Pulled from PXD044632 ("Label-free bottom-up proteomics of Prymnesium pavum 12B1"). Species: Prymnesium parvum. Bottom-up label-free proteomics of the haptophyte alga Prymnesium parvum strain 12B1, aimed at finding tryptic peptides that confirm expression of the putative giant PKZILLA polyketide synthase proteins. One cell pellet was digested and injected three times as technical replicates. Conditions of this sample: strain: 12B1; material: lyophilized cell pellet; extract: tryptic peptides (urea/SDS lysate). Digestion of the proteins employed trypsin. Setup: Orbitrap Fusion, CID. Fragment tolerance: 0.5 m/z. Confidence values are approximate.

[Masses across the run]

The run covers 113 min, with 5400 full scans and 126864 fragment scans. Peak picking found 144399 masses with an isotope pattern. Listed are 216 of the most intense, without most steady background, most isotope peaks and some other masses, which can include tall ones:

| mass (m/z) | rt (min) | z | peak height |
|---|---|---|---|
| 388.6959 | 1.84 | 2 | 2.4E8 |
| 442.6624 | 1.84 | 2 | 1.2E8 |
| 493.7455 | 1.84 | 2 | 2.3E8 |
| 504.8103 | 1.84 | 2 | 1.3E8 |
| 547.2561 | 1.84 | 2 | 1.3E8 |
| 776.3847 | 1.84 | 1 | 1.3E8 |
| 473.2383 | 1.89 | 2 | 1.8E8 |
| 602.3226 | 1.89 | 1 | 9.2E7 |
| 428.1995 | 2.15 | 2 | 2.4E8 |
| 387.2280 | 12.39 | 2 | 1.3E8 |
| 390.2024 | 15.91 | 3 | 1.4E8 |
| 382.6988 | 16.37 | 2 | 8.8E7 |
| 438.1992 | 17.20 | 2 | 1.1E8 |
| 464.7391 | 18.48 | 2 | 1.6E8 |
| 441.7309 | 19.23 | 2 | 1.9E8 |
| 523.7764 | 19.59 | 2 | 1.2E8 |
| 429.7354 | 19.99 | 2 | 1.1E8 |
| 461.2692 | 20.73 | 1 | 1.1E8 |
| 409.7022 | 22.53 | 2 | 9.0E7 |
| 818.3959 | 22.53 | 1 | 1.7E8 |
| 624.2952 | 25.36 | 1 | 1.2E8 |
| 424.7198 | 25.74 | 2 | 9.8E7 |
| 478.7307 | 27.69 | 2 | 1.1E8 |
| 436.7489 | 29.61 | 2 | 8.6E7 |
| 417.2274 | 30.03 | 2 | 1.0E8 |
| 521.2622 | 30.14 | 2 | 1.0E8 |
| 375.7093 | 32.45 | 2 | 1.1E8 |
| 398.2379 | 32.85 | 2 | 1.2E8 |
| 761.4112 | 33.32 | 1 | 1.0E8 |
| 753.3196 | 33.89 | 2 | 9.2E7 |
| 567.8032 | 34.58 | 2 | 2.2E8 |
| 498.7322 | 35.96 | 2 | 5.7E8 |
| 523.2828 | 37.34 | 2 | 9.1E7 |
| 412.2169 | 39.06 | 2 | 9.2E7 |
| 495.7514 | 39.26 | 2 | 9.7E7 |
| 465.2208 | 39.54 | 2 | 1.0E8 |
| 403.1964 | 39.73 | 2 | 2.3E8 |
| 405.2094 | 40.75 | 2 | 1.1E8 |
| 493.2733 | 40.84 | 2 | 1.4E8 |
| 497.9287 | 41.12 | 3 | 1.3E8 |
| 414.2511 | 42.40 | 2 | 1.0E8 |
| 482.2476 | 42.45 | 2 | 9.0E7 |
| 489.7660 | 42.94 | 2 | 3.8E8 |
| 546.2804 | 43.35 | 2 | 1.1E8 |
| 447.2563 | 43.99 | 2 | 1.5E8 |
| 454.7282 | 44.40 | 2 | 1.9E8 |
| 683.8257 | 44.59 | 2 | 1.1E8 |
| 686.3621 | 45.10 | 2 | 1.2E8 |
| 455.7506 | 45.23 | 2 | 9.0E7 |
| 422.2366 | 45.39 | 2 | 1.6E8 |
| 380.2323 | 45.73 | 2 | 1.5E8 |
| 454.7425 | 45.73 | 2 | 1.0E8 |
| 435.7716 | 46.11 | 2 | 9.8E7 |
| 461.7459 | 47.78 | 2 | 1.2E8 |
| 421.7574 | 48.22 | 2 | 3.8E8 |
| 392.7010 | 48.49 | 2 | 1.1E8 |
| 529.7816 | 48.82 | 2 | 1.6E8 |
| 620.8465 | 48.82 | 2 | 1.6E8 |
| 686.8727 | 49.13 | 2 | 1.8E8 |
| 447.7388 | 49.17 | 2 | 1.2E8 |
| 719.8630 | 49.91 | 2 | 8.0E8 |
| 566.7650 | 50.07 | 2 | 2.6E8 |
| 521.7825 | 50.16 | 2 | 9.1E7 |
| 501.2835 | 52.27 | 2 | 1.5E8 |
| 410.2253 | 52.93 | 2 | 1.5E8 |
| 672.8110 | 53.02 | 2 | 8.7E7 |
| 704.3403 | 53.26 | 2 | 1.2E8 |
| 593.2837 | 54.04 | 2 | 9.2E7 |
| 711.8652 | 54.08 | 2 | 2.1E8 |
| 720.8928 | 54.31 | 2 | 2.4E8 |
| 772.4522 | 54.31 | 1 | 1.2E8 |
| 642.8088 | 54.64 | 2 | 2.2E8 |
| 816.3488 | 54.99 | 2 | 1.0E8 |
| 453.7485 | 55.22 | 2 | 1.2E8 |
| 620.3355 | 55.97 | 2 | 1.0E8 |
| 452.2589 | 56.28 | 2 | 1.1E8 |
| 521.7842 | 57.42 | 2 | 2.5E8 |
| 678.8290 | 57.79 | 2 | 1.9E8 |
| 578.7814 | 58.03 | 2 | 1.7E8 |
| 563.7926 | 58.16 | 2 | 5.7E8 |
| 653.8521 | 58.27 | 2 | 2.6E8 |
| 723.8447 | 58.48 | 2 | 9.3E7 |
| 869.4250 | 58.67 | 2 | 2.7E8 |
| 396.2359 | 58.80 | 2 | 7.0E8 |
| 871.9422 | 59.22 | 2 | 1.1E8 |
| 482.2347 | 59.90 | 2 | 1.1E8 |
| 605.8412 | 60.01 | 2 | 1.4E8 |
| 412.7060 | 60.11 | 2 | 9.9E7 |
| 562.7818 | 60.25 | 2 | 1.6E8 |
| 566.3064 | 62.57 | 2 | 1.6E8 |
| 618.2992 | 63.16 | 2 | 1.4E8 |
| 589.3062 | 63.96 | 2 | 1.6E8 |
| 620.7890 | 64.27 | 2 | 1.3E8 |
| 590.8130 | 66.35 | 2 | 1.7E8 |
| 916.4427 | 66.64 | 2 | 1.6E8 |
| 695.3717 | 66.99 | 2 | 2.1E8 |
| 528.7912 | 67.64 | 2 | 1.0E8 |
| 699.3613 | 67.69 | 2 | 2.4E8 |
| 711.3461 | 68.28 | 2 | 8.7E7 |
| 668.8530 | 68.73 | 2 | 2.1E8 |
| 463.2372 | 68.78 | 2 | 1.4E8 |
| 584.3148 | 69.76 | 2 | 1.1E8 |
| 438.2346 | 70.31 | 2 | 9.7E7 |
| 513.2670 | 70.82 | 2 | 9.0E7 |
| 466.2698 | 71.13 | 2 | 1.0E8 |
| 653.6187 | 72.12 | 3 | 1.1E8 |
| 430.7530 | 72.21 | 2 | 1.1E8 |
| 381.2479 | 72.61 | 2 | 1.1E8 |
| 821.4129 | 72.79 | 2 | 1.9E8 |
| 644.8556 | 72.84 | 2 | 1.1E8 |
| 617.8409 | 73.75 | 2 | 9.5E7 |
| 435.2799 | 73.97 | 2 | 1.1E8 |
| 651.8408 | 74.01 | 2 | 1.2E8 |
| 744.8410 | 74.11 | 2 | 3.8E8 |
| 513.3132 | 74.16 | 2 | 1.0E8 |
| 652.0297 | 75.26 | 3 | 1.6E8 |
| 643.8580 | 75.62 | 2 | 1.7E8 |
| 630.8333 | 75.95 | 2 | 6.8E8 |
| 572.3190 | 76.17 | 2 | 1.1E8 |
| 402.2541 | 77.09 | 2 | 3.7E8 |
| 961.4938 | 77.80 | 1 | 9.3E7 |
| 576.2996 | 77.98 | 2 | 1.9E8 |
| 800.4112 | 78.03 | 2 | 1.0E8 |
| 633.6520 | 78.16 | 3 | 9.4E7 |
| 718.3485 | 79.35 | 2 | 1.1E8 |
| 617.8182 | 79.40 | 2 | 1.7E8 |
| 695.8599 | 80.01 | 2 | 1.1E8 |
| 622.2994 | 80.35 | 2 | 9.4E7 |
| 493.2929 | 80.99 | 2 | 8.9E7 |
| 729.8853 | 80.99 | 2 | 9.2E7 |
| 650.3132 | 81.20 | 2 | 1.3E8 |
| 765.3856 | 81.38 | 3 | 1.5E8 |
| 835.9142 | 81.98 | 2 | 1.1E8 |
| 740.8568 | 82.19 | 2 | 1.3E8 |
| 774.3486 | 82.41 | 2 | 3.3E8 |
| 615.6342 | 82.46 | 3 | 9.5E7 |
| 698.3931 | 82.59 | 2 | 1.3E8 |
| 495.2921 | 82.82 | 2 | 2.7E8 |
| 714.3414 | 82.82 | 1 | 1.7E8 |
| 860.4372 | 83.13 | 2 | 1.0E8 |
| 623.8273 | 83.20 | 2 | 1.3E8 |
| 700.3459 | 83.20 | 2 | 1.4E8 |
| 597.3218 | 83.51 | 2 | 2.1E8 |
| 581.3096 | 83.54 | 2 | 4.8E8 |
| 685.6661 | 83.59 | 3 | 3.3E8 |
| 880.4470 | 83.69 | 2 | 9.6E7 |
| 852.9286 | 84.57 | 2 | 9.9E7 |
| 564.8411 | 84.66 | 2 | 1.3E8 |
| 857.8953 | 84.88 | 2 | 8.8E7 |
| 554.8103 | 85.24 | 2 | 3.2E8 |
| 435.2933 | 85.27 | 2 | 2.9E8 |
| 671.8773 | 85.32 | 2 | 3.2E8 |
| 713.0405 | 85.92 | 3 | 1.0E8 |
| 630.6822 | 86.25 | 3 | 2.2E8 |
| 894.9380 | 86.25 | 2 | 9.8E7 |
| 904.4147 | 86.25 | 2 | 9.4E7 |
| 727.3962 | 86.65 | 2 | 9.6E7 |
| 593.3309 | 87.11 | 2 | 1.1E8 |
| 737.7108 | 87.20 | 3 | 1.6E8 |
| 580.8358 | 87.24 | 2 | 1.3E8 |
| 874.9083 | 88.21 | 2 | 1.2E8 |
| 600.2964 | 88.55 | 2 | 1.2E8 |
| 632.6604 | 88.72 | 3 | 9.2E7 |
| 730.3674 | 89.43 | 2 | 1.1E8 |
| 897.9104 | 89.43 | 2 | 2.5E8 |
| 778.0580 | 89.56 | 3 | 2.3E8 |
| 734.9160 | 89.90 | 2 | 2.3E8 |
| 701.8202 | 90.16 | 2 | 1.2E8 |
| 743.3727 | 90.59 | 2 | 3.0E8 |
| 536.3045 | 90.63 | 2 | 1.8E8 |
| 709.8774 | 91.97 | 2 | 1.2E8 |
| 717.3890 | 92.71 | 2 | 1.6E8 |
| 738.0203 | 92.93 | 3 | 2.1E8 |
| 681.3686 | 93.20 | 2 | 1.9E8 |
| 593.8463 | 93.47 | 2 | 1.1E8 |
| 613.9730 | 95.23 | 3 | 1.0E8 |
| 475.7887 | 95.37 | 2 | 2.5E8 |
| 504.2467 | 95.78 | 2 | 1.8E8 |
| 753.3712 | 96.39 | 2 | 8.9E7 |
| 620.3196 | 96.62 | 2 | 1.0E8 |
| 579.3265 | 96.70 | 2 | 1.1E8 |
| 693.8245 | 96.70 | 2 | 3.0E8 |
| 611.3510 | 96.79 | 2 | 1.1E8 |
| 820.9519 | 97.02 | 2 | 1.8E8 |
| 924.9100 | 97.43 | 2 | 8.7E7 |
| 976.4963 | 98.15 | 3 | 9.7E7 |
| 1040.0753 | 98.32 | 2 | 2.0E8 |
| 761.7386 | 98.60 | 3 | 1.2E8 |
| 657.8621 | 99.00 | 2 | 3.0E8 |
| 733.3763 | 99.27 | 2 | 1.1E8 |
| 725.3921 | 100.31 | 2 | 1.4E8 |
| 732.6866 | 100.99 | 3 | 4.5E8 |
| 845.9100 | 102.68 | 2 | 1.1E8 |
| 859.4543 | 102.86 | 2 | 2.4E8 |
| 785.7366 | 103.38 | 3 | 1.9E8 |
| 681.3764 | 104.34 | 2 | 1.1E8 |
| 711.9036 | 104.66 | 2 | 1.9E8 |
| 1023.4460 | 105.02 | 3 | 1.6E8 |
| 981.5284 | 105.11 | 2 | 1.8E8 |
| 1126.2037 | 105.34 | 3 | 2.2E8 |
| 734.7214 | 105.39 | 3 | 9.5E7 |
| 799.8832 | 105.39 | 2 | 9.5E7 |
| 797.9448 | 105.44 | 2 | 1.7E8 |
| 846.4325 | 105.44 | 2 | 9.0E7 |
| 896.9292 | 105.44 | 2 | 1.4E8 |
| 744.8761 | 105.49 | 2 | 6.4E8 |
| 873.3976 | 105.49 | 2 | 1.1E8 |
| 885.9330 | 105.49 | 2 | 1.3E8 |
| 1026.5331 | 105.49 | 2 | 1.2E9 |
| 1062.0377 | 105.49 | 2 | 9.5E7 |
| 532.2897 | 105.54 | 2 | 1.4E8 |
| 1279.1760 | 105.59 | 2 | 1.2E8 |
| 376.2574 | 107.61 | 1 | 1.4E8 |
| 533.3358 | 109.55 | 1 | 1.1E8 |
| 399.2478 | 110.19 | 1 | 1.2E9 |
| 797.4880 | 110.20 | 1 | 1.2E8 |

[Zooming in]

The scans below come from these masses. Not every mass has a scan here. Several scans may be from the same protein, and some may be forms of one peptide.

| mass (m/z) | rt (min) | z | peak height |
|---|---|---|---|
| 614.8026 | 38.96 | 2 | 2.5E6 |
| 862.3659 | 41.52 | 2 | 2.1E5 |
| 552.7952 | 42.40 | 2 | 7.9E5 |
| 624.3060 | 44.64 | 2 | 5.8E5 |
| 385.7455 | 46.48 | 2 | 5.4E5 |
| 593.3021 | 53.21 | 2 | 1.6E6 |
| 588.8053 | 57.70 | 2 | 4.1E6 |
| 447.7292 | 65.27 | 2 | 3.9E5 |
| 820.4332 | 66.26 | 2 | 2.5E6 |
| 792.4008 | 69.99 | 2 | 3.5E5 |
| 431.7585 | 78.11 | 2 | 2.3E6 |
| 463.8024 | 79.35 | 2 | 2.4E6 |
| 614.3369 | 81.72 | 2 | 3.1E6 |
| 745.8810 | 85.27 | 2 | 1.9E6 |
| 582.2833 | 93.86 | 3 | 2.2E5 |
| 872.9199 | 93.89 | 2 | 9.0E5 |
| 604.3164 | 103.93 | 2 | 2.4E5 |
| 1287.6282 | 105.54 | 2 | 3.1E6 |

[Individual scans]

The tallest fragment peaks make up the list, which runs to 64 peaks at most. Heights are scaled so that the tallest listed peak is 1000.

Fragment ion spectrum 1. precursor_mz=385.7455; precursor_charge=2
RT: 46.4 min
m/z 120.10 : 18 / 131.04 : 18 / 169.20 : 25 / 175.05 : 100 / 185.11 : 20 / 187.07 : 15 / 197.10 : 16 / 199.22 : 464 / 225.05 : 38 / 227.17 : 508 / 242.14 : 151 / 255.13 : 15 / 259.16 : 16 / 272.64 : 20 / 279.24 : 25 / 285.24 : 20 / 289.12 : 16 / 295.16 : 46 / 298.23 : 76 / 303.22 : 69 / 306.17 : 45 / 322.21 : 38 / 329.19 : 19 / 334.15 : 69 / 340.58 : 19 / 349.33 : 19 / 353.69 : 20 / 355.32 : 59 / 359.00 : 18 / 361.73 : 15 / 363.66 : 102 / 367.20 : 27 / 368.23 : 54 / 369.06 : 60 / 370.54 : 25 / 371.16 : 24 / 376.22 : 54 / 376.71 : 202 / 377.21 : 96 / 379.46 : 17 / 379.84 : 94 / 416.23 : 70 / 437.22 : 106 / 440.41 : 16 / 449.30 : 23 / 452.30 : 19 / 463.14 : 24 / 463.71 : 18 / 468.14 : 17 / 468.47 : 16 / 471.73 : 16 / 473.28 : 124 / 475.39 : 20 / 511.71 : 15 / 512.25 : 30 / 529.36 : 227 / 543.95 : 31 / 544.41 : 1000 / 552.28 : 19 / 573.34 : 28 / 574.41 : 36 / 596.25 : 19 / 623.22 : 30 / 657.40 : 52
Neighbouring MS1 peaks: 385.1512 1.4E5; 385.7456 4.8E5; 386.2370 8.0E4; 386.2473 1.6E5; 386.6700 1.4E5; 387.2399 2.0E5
Candidates:
1. LLAGLQR: 98%
Protein: PUB domain-containing protein (AB1Y20_023433, A0AB34JGU4)
Ion assignments: y1 175.05 | a2 199.22 | b2 227.17 | y5(2+) 272.64 | b3 298.23 | y2 303.22 | b4 355.32 | p-18(2+) 376.71 | y3 416.23 | y4 473.28 | y5 544.41 | y6 657.40

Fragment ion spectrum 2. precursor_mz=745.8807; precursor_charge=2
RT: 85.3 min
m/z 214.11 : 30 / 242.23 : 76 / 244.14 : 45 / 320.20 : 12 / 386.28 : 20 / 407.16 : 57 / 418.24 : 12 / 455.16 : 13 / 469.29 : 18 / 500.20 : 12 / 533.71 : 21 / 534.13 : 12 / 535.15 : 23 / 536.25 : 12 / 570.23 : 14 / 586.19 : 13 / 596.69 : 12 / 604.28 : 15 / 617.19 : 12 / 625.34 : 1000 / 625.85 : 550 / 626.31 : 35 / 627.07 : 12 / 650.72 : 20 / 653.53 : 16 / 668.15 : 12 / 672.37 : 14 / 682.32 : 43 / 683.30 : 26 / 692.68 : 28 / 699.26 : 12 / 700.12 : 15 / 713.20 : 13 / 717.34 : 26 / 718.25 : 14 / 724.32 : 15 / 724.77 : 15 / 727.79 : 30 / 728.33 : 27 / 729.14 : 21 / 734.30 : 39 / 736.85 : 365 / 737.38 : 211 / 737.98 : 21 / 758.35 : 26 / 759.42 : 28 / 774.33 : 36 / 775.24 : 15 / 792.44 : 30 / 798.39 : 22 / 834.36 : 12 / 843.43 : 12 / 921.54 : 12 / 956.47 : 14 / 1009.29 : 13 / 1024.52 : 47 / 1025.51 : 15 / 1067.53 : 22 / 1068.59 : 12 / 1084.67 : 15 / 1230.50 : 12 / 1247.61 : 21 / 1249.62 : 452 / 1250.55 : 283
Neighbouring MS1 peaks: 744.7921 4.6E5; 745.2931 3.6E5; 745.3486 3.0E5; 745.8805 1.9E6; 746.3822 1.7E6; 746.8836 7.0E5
Candidates:
1. QIPGAENVFGAYPK: 99%
Protein: Glutathione transferase (AB1Y20_009308, A0AB34K440)
Ion assignments: a2 214.11 | b2 242.23 | y2 244.14 | y3 407.16 | y5 535.15 | y12(2+) 625.34 | p-18(2+) 736.85 | b8-17 792.44 | y9 1024.52 | y9 13C 1025.51 | b11-17 1067.53 | b11-17 13C 1068.59 | b12 1247.61 | y12 1249.62 | y12 13C 1250.55

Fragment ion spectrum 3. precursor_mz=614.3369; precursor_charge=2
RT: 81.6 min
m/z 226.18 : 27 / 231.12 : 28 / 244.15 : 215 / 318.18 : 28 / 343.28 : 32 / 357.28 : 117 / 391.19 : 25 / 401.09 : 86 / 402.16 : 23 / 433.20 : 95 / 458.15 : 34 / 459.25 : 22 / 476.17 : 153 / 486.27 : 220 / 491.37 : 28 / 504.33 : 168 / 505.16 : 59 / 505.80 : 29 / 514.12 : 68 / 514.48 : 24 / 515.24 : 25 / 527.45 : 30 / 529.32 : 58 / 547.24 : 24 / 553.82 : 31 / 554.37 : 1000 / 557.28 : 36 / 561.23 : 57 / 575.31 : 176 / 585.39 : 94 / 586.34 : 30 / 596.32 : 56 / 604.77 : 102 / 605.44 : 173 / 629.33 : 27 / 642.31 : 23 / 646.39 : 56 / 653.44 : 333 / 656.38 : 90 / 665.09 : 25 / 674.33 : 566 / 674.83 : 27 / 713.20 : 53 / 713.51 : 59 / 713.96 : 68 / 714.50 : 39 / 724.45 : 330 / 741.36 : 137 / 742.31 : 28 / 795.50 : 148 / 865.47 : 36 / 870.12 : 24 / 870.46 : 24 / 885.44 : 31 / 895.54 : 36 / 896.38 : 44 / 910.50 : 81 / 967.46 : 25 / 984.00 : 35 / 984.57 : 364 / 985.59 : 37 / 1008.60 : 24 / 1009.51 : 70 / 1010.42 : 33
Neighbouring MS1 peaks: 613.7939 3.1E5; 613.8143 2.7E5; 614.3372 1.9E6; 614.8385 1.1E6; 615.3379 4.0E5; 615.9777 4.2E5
Candidates:
1. LGFDAAVPNVPK: 99%
Protein: Glutathione transferase (AB1Y20_009308, A0AB34K440)
Ion assignments: y2-18 226.18 | y2 244.15 | b3 318.18 | y3 343.28 | b4 433.20 | a5 476.17 | b5-18 486.27 | b5 504.33 | b5 13C 505.16 | y10(2+) 529.32 | y5 554.37 | b6-18 557.28 | b6 575.31 | p-18(2+) 605.44 | a7 646.39 | y6 653.44 | b7-18 656.38 | b7 674.33 | y7 724.45 | y8 795.50 | b9 885.44 | y9 910.50 | b10-17 967.46 | b10 984.57 | b10 13C 985.59

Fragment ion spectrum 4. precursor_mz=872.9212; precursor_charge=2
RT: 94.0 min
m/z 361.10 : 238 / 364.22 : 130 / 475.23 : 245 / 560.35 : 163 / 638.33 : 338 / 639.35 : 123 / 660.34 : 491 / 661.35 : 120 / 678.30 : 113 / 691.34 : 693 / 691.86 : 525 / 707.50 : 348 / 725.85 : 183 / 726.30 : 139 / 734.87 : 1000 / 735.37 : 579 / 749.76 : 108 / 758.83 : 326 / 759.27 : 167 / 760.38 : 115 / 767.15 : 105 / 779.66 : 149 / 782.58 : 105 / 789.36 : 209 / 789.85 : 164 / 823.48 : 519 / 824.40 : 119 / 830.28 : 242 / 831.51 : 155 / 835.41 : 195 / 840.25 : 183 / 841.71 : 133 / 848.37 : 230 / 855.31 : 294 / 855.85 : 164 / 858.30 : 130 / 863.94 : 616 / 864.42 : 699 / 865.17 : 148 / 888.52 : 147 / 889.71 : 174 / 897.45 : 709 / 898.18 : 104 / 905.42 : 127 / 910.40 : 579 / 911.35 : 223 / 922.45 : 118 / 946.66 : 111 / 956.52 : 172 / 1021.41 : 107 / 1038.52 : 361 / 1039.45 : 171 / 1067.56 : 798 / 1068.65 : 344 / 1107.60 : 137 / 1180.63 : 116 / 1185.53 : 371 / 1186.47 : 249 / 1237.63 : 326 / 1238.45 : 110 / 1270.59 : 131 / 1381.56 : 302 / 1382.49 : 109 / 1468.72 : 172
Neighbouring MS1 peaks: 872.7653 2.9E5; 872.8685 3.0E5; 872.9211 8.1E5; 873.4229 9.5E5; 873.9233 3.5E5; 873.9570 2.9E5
Candidates:
1. LYSPVFQSGQYNWR: 99%
Protein: ubiquitinyl hydrolase 1 (AB1Y20_003766, A0AB34J5M5)
Ion assignments: y2 361.10 | b3 364.22 | y3 475.23 | b5 560.35 | y4 638.33 | y4 13C 639.35 | y11(2+) 691.34 | b6 707.50 | y12(2+) 734.87 | y6 823.48 | y6 13C 824.40 | b7 835.41 | p-18(2+) 863.94 | b8-17 905.42 | y7 910.40 | y7 13C 911.35 | b8 922.45 | y8-17 1021.41 | y8 1038.52 | y8 13C 1039.45 | b10 1107.60 | y9 1185.53 | y9 13C 1186.47 | b11 1270.59 | y11 1381.56 | y11 13C 1382.49 | y12 1468.72

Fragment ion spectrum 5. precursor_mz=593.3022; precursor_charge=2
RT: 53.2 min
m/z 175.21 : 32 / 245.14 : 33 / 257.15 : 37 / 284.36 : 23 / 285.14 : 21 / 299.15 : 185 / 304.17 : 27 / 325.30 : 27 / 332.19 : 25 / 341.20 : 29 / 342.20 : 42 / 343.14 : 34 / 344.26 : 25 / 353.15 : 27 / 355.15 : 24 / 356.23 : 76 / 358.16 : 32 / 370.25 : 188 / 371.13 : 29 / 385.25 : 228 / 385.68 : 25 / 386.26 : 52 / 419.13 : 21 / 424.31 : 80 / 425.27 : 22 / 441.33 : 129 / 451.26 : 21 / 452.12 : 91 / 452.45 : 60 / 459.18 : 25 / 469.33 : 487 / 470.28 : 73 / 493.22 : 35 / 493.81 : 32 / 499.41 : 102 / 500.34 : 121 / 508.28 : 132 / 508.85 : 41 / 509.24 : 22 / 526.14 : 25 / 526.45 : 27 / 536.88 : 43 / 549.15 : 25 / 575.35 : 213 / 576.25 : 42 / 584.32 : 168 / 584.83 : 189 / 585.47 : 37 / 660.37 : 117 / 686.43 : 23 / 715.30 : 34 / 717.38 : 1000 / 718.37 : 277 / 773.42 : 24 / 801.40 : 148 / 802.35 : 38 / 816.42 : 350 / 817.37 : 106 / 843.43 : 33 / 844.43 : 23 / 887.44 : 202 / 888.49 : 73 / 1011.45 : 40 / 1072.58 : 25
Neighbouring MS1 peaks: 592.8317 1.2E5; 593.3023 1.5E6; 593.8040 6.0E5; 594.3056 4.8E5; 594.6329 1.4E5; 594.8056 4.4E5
Candidates:
1. IGQAVGC(cam)DPLR: 99%
Protein: ubiquitinyl hydrolase 1 (AB1Y20_003766, A0AB34J5M5)
Ion assignments: y1 175.21 | b3 299.15 | a4 342.20 | b4-17 353.15 | b4 370.25 | b4 13C 371.13 | y3 385.25 | a5 441.33 | b5-18 451.26 | b5 469.33 | b5 13C 470.28 | y9-18(2+) 499.41 | y4 500.34 | b6-18 or y9(2+) 508.28 | b6 526.45 | y10(2+) 536.88 | p-18(2+) 584.32 | y5 660.37 | b7 686.43 | y6 717.38 | y6 13C 718.37 | a8 773.42 | b8 801.40 | b8 13C 802.35 | y7 816.42 | y7 13C 817.37 | y8 887.44 | y8 13C 888.49 | b10 1011.45 | y10 1072.58

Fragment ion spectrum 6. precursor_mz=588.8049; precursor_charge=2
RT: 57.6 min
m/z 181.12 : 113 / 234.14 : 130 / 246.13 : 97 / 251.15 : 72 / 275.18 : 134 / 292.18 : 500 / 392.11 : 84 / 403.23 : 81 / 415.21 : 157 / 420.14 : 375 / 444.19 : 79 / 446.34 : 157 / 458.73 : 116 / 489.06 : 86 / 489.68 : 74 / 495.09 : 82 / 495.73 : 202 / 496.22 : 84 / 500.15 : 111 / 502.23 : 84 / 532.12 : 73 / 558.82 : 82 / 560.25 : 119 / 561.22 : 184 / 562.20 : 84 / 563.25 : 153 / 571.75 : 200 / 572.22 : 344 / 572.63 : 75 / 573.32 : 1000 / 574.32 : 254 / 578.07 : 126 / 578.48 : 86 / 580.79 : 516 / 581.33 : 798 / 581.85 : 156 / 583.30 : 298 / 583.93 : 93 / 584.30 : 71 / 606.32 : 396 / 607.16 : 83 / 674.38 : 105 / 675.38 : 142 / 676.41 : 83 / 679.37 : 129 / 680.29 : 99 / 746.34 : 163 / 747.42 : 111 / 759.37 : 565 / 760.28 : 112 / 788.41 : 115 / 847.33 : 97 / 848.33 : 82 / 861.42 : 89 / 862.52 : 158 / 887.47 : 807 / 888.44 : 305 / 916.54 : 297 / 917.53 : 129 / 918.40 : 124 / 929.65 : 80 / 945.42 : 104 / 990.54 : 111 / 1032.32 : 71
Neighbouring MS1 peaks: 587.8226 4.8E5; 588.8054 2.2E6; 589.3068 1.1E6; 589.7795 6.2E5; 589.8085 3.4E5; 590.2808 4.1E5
Candidates: no reliable match

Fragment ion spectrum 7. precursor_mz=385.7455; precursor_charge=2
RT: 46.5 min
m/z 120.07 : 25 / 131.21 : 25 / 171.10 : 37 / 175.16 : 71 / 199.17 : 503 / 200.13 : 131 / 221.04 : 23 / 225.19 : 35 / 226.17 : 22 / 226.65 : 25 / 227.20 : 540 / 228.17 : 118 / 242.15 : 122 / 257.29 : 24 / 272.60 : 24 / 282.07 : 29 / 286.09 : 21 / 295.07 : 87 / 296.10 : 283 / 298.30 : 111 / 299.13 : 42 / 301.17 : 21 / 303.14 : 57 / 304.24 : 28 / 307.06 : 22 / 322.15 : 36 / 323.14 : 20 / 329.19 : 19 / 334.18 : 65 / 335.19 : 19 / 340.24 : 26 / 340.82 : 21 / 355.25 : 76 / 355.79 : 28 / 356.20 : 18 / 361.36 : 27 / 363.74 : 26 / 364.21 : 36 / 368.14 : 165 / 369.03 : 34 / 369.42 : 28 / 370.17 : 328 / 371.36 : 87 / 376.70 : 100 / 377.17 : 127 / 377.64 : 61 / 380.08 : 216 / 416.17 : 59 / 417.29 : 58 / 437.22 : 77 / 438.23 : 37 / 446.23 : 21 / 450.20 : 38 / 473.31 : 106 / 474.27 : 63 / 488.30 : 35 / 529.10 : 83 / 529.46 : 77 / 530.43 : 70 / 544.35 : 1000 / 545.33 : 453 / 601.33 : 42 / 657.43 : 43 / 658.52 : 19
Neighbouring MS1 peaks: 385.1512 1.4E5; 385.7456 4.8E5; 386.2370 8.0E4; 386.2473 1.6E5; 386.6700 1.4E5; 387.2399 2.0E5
The same precursor as scan 1 and at about the same time. Recurring here: scan 1's b2, b3, b4, y1, y2, y4, y5 and y6.
Candidates:
1. LLAGLQR: 98%
Protein: PUB domain-containing protein (AB1Y20_023433, A0AB34JGU4)
Ion assignments: y1 175.16 | a2 199.17 | b2 227.20 | b3 298.30 | y2 303.14 | b4 355.25 | p-18(2+) 376.70 | y4 473.31 | y5 544.35 | y5 13C 545.33 | y6 657.43 | y6 13C 658.52

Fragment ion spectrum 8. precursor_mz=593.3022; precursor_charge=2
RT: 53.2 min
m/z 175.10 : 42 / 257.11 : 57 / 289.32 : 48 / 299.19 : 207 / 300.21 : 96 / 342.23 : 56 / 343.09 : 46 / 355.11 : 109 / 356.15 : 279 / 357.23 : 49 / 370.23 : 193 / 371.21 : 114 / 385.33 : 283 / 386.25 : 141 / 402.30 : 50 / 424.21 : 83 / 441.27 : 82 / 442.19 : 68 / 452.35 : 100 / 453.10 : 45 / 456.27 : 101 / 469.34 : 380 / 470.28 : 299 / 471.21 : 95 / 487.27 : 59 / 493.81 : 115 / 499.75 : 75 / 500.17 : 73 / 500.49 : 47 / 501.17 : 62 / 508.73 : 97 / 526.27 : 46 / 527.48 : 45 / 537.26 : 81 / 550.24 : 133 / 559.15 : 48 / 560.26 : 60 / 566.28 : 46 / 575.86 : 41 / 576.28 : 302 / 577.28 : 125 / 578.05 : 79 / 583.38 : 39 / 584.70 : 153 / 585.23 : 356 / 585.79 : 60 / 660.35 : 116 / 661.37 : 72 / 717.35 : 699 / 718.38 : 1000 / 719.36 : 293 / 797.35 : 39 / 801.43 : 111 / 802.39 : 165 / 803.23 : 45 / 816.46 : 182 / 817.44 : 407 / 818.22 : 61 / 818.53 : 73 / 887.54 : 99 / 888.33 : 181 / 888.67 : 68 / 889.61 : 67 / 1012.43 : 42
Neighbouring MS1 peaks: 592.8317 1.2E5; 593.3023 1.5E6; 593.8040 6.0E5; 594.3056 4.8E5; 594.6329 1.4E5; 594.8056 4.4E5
Same precursor as scan 5 and at about the same time. The peaks in common include that scan's b8, y1, y3, y5, y6, y7, y8 and y10(2+).
Candidates:
1. IGQAVGC(cam)DPLR: 99%
Protein: ubiquitinyl hydrolase 1 (AB1Y20_003766, A0AB34J5M5)
Ion assignments: y1 175.10 | b3 299.19 | a4 342.23 | b4 370.23 | y3 385.33 | b5-17 452.35 | b5 469.34 | b6 526.27 | y10(2+) 537.26 | p-17(2+) 585.23 | y5 660.35 | y6 717.35 | b8 801.43 | y7 816.46 | y8 887.54

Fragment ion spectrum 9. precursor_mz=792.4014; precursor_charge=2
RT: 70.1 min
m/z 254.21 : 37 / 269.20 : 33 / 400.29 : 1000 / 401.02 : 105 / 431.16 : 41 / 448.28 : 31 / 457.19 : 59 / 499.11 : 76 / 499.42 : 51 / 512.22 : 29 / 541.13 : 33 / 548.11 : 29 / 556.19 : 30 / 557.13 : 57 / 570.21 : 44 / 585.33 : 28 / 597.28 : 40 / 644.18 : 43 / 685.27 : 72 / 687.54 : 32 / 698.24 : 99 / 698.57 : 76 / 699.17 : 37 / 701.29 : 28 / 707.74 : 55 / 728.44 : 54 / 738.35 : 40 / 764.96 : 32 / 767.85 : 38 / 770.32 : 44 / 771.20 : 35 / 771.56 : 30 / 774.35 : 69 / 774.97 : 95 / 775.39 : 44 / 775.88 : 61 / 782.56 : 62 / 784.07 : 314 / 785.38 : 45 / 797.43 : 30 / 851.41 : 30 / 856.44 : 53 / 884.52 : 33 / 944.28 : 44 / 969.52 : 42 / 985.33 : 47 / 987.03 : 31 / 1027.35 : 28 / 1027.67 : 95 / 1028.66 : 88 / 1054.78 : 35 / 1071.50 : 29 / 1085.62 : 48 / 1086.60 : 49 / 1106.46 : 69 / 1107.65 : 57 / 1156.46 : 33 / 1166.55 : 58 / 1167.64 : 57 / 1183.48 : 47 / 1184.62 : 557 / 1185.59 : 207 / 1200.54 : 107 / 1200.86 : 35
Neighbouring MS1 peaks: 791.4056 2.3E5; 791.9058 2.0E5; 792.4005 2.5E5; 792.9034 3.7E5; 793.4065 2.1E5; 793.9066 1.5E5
Candidates:
1. LSAEELQQDAVPQR: 99%
Protein: PUB domain-containing protein (AB1Y20_023433, A0AB34JGU4)
Ion assignments: b3-18 254.21 | y3 400.29 | b4 401.02 | y4 499.11 | b5-18 512.22 | y5 570.21 | y6 685.27 | b10 1085.62 | y10 1183.48 | b11 1184.62 | b11 13C 1185.59

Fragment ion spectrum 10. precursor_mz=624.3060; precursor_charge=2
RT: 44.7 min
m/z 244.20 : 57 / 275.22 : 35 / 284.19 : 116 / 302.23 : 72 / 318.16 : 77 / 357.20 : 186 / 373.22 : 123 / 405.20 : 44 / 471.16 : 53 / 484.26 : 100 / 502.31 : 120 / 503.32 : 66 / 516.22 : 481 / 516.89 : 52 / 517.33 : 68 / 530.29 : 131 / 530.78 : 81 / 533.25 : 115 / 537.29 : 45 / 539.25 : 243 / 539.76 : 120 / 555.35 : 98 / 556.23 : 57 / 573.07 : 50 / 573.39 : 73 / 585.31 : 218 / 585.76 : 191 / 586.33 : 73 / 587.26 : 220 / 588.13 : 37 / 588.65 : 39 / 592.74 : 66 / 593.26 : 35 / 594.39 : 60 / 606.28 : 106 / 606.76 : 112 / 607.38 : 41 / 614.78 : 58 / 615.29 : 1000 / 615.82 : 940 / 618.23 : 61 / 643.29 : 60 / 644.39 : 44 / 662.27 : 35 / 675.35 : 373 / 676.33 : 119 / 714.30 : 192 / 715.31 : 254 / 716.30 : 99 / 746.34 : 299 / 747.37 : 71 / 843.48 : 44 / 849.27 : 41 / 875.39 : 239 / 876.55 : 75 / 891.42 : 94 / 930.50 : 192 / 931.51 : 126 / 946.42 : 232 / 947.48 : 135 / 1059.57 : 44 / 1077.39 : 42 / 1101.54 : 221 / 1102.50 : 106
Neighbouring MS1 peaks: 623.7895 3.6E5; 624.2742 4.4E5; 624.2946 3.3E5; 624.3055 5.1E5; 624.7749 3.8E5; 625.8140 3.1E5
Candidates:
1. TSIAEAGDDIQK: 99%
Protein: Protein C10 (AB1Y20_002294, A0AB34J848)
Ion assignments: y2 275.22 | b3-18 284.19 | b3 302.23 | b4 373.22 | b5-18 484.26 | b5 502.31 | y4 503.32 | y10(2+) 530.29 | b6-18 555.35 | b6 573.39 | p-18(2+) 615.29 | y5 618.23 | y6 675.35 | y6 13C 676.33 | y7 746.34 | y7 13C 747.37 | y8 875.39 | y8 13C 876.55 | y9 946.42 | y9 13C 947.48 | y10 1059.57 | b11 1101.54 | b11 13C 1102.50

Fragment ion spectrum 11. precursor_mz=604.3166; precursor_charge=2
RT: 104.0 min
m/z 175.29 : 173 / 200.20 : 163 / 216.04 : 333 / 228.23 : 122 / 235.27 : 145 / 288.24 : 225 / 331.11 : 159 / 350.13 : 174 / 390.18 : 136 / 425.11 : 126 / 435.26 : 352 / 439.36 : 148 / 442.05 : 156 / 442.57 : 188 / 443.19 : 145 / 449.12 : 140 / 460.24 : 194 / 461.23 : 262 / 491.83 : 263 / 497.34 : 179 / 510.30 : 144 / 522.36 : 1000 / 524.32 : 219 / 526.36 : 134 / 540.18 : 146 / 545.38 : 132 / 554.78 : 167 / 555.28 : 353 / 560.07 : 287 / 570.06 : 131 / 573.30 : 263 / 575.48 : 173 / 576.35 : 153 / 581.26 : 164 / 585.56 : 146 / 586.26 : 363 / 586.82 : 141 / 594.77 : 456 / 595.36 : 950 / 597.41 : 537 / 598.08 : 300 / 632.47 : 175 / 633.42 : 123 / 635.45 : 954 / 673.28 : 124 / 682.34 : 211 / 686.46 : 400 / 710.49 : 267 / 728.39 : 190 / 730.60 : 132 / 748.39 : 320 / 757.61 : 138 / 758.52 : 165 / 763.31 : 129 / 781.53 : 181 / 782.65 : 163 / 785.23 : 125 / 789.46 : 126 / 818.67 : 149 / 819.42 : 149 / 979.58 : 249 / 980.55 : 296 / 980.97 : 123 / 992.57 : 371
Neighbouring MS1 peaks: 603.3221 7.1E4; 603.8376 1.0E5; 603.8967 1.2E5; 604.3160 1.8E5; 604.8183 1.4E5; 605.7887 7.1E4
Candidates:
1. TNDEILSFLR: 99%
Protein: protein xylosyltransferase (AB1Y20_018787, A0AB34JSP9)
Ion assignments: y1 175.29 | b2 216.04 | y2 288.24 | b3 331.11 | y3 435.26 | y7(2+) 439.36 | b4 460.24 | y4 522.36 | b5-18 555.28 | b5 573.30 | p-18(2+) 595.36 | y5 635.45 | b6 686.46 | y6 748.39 | y8 992.57

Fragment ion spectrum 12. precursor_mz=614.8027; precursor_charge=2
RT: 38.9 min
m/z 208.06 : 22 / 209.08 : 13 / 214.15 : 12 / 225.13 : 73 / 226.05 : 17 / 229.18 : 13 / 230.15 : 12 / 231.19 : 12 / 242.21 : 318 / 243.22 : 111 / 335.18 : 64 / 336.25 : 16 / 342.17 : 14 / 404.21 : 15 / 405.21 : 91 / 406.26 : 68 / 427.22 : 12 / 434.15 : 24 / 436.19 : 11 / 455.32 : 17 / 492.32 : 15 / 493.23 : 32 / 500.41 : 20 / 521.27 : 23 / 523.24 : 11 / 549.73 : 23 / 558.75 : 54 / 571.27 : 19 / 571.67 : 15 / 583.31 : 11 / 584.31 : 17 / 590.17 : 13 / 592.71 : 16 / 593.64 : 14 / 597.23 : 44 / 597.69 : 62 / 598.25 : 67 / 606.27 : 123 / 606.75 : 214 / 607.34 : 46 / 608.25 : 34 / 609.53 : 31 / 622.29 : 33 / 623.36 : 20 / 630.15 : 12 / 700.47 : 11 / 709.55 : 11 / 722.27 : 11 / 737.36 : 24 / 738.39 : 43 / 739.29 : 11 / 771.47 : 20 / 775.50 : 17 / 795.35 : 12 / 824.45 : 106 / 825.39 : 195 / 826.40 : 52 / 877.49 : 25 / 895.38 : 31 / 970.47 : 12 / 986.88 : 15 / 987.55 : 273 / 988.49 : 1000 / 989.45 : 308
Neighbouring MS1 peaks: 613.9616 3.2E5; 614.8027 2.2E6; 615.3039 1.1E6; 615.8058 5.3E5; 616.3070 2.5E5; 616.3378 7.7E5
Candidates:
1. LQYSDTSVSTK: 99%
Protein: ubiquitinyl hydrolase 1 (AB1Y20_003766, A0AB34J5M5)
Ion assignments: b2-17 225.13 | b2 242.21 | y3 335.18 | b3 405.21 | y5 521.27 | p-17(2+) 606.75 | b5 607.34 | y6 622.29 | y7 737.36 | y8 824.45 | b8-17 877.49 | y9 987.55

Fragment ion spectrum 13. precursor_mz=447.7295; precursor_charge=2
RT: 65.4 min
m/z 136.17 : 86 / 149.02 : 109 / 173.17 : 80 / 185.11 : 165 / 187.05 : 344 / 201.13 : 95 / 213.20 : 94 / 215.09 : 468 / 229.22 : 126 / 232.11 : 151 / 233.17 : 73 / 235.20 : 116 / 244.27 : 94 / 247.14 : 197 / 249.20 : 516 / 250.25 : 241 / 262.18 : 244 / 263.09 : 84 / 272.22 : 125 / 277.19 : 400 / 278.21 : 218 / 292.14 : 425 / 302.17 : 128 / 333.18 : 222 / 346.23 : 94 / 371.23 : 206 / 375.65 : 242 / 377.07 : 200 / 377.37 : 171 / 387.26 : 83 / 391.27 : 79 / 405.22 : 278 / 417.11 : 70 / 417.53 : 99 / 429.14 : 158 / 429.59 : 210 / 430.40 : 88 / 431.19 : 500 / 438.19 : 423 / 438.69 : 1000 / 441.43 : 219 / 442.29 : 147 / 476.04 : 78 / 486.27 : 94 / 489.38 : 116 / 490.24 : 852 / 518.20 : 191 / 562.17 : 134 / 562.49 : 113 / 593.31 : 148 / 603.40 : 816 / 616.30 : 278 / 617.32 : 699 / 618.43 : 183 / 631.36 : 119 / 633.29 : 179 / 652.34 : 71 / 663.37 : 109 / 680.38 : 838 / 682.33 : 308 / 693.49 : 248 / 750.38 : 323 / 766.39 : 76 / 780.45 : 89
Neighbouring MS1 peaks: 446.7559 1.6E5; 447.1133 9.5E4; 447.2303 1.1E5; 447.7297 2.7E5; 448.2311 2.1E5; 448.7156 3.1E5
Candidates:
1. SGFLLDDK: 99%
Protein: ubiquitinyl hydrolase 1 (AB1Y20_003766, A0AB34J5M5)
Ion assignments: y2 262.18 | b3 292.14 | y5(2+) 302.17 | y3 377.07 | b4-18 387.26 | b4 405.22 | p-18(2+) 438.69 | y4 490.24 | y5 603.40 | b6 633.29 | y6 750.38

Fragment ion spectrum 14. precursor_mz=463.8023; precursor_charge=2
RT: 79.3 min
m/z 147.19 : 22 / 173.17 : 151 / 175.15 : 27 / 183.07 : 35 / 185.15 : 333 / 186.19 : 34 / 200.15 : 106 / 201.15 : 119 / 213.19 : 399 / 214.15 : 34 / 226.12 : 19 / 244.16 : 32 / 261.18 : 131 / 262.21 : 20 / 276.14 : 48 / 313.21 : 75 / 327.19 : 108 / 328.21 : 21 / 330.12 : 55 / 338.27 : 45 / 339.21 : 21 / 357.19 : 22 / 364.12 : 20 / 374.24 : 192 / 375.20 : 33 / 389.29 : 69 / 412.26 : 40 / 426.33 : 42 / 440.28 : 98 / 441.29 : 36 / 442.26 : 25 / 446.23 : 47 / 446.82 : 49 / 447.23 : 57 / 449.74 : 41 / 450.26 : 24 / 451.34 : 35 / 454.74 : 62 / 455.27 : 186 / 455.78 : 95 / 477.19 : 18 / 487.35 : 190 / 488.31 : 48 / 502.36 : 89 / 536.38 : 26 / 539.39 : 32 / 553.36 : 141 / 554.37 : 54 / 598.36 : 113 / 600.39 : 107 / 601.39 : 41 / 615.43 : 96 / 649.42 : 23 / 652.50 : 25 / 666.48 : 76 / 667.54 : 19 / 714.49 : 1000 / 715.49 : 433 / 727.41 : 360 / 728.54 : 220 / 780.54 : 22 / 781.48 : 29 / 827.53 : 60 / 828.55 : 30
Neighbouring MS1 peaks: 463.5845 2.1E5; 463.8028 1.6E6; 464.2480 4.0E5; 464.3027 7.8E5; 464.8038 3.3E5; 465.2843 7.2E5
Candidates:
1. VLNLLLNK: 99%
Protein: ubiquitinyl hydrolase 1 (AB1Y20_003766, A0AB34J5M5)
Ion assignments: y1 147.19 | a2 185.15 | b2 213.19 | y2 261.18 | b3 327.19 | y3-17 357.19 | y3 374.24 | y3 13C 375.20 | a4 412.26 | b4 440.28 | b4 13C 441.29 | p-17(2+) 455.78 | y4 487.35 | y4 13C 488.31 | b5-17 536.38 | b5 553.36 | b5 13C 554.37 | y5 600.39 | y5 13C 601.39 | b6-17 649.42 | b6 666.48 | b6 13C 667.54 | y6 714.49 | y6 13C 715.49 | b7 780.54 | y7 827.53 | y7 13C 828.55

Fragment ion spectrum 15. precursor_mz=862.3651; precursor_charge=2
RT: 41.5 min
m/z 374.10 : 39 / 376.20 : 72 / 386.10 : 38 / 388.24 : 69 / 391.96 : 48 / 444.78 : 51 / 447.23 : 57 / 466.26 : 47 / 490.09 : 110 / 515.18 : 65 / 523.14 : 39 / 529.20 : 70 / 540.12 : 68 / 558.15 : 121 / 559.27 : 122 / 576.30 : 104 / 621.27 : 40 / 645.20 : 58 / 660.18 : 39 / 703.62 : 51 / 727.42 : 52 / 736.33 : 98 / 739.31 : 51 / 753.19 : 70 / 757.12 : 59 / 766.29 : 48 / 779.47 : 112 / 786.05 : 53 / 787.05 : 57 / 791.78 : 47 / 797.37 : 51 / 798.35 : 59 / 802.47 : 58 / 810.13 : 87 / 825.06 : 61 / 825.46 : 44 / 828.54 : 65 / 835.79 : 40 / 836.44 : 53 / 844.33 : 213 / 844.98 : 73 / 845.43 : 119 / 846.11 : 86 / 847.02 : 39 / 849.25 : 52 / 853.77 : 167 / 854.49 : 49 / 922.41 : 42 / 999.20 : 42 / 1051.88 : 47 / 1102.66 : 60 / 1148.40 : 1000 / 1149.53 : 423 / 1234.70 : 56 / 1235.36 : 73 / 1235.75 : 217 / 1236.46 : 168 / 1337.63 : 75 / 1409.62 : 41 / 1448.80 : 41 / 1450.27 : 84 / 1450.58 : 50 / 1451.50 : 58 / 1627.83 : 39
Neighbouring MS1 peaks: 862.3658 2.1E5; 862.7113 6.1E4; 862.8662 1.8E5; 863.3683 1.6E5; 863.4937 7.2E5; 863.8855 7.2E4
Candidates:
1. TTANTSPEGEDMDVEK: 99%
Protein: ubiquitinyl hydrolase 1 (AB1Y20_003766, A0AB34J5M5)
Ion assignments: b4 388.24 | y4 490.09 | b6-18 558.15 | b6-17 559.27 | b6 576.30 | y5 621.27 | a7 645.20 | y6 736.33 | b8 802.47 | y8 922.41 | y10 1148.40 | y10 13C 1149.53 | y11 1235.75 | y13 1450.58

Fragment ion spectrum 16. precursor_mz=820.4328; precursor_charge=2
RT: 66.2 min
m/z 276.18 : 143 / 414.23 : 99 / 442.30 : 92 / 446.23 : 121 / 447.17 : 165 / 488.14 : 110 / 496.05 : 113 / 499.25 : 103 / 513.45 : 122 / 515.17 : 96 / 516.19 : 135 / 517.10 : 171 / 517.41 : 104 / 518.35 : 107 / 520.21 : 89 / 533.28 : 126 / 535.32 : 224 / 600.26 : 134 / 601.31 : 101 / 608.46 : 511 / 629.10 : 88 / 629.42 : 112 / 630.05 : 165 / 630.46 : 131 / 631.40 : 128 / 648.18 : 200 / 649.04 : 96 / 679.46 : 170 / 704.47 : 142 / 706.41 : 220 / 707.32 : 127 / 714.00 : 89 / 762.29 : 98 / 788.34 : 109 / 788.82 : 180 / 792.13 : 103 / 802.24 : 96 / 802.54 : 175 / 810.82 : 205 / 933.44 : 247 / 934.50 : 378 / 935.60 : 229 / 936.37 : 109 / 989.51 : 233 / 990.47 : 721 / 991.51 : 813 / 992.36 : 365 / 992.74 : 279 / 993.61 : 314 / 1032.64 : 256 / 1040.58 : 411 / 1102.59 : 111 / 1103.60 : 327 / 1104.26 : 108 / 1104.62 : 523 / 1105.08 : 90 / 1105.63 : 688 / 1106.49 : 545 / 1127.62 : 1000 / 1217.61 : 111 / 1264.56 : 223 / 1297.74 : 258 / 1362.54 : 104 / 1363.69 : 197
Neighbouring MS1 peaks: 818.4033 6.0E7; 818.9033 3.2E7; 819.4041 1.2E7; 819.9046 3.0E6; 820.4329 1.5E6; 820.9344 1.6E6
Candidates:
1. VNEGISPTYAPPAPVK: 99%
Protein: ubiquitinyl hydrolase 1 (AB1Y20_003766, A0AB34J5M5)
Ion assignments: y4 414.23 | b5 513.45 | b6 600.26 | y6 608.46 | y7 679.46 | y14(2+) 714.00 | b10 1032.64 | y10 1040.58 | y11 1127.62 | y13 1297.74

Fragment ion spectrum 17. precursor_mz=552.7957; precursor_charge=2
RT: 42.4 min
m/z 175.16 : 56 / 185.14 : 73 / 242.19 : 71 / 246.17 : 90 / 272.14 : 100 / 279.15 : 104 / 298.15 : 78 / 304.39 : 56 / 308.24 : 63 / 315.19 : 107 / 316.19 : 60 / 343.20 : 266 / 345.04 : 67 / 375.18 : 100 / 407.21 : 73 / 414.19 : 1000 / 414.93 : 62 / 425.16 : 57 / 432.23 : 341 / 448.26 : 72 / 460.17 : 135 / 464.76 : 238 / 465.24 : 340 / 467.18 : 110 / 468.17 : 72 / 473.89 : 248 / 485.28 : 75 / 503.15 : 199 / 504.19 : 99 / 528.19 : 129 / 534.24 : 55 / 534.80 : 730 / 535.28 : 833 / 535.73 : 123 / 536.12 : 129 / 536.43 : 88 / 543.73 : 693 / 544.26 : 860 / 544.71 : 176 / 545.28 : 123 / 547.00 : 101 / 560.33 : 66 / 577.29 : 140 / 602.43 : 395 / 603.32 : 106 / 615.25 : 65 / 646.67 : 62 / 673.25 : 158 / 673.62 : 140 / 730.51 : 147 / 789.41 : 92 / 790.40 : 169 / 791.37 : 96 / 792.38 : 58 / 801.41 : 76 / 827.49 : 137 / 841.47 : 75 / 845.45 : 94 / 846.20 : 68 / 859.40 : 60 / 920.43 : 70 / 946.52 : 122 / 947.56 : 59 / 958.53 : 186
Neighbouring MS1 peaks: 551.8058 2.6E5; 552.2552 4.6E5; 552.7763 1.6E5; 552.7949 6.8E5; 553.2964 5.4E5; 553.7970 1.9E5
Candidates:
1. ASTDGAGLSVVK: 99%
Protein: Uncharacterized protein (AB1Y20_022305, A0AB34JHJ0)
Ion assignments: b3-18 242.19 | y2 246.17 | b4 375.18 | b5-18 414.19 | b5 or y4 432.23 | y10(2+) 473.89 | b6-18 485.28 | b6 503.15 | p-18(2+) 544.26 | b7 560.33 | y6 602.43 | y6 13C 603.32 | y7 673.62 | y8 730.51 | y9-18 827.49 | b10-18 841.47 | y9 845.45 | b10 859.40 | y10 946.52 | y10 13C 947.56 | b11 958.53

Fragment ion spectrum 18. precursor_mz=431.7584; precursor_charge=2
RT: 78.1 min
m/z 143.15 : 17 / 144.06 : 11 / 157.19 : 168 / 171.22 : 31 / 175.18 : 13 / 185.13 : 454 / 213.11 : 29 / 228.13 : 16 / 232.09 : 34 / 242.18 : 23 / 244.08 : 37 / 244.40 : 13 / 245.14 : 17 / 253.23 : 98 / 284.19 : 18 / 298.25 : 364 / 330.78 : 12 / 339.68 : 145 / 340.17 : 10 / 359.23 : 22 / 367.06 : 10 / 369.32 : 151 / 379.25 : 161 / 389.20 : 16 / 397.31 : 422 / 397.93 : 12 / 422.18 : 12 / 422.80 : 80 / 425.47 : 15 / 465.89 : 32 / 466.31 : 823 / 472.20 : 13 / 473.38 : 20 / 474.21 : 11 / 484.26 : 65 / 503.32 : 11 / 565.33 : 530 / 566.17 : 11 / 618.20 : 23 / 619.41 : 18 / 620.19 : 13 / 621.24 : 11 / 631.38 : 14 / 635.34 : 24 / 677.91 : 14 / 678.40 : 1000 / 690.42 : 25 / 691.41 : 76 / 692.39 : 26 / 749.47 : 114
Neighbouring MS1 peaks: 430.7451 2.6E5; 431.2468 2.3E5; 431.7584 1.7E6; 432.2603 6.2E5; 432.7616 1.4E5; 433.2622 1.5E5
Candidates:
1. IALVSFGR: 99%
Protein: ubiquitinyl hydrolase 1 (AB1Y20_003766, A0AB34J5M5)
Ion assignments: a2 157.19 | b2 185.13 | y2 232.09 | b3 298.25 | y6(2+) 339.68 | a4 369.32 | y3 379.25 | b4 397.31 | p-18(2+) 422.80 | y4 466.31 | b5 484.26 | y5 565.33 | y5 13C 566.17 | y6 678.40 | y7 749.47

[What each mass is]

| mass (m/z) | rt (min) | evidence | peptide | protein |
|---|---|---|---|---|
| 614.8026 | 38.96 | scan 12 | LQYSDTSVSTK | ubiquitinyl hydrolase 1 (A0AB34J5M5) |
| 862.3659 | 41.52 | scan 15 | TTANTSPEGEDMDVEK | ubiquitinyl hydrolase 1 (A0AB34J5M5) |
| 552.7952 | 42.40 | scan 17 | ASTDGAGLSVVK | Uncharacterized protein (A0AB34JHJ0) |
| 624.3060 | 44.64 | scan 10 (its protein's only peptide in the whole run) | TSIAEAGDDIQK | Protein C10 (A0AB34J848) (rests on one peptide) |
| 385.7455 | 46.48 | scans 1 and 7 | LLAGLQR | PUB domain-containing protein (A0AB34JGU4) |
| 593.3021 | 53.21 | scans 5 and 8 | IGQAVGC(cam)DPLR | ubiquitinyl hydrolase 1 (A0AB34J5M5) |
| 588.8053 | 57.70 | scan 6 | unknown | - |
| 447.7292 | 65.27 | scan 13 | SGFLLDDK | ubiquitinyl hydrolase 1 (A0AB34J5M5) |
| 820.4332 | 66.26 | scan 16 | VNEGISPTYAPPAPVK | ubiquitinyl hydrolase 1 (A0AB34J5M5) |
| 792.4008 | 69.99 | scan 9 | LSAEELQQDAVPQR | PUB domain-containing protein (A0AB34JGU4) |
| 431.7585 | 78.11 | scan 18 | IALVSFGR | ubiquitinyl hydrolase 1 (A0AB34J5M5) |
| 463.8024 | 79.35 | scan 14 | VLNLLLNK | ubiquitinyl hydrolase 1 (A0AB34J5M5) |
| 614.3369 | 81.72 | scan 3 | LGFDAAVPNVPK | Glutathione transferase (A0AB34K440) |
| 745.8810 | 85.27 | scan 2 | QIPGAENVFGAYPK | Glutathione transferase (A0AB34K440) |
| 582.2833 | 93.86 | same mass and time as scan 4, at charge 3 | LYSPVFQSGQYNWR | ubiquitinyl hydrolase 1 (A0AB34J5M5) |
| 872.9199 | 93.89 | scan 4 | LYSPVFQSGQYNWR | ubiquitinyl hydrolase 1 (A0AB34J5M5) |
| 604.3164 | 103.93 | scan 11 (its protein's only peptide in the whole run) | TNDEILSFLR | protein xylosyltransferase (A0AB34JSP9) (rests on one peptide) |
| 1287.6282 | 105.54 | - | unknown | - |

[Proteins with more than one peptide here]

- Scans 1, 7 and 9: 2 peptides of PUB domain-containing protein (AB1Y20_023433, A0AB34JGU4). These scans cover residues 609-615 and 897-910 of its 971 residues.
- Scans 2 and 3: 2 peptides of Glutathione transferase (AB1Y20_009308, A0AB34K440). These scans cover residues 131-142 and 226-239 of its 290 residues.
- Scans 4, 5, 8, 12, 13, 14, 15, 16 and 18: 8 peptides of ubiquitinyl hydrolase 1 (AB1Y20_003766, A0AB34J5M5). These scans cover residues 7-38, 67-80, 160-167, 248-258, 869-879, 951-958 and 1119-1126 of its 1182 residues.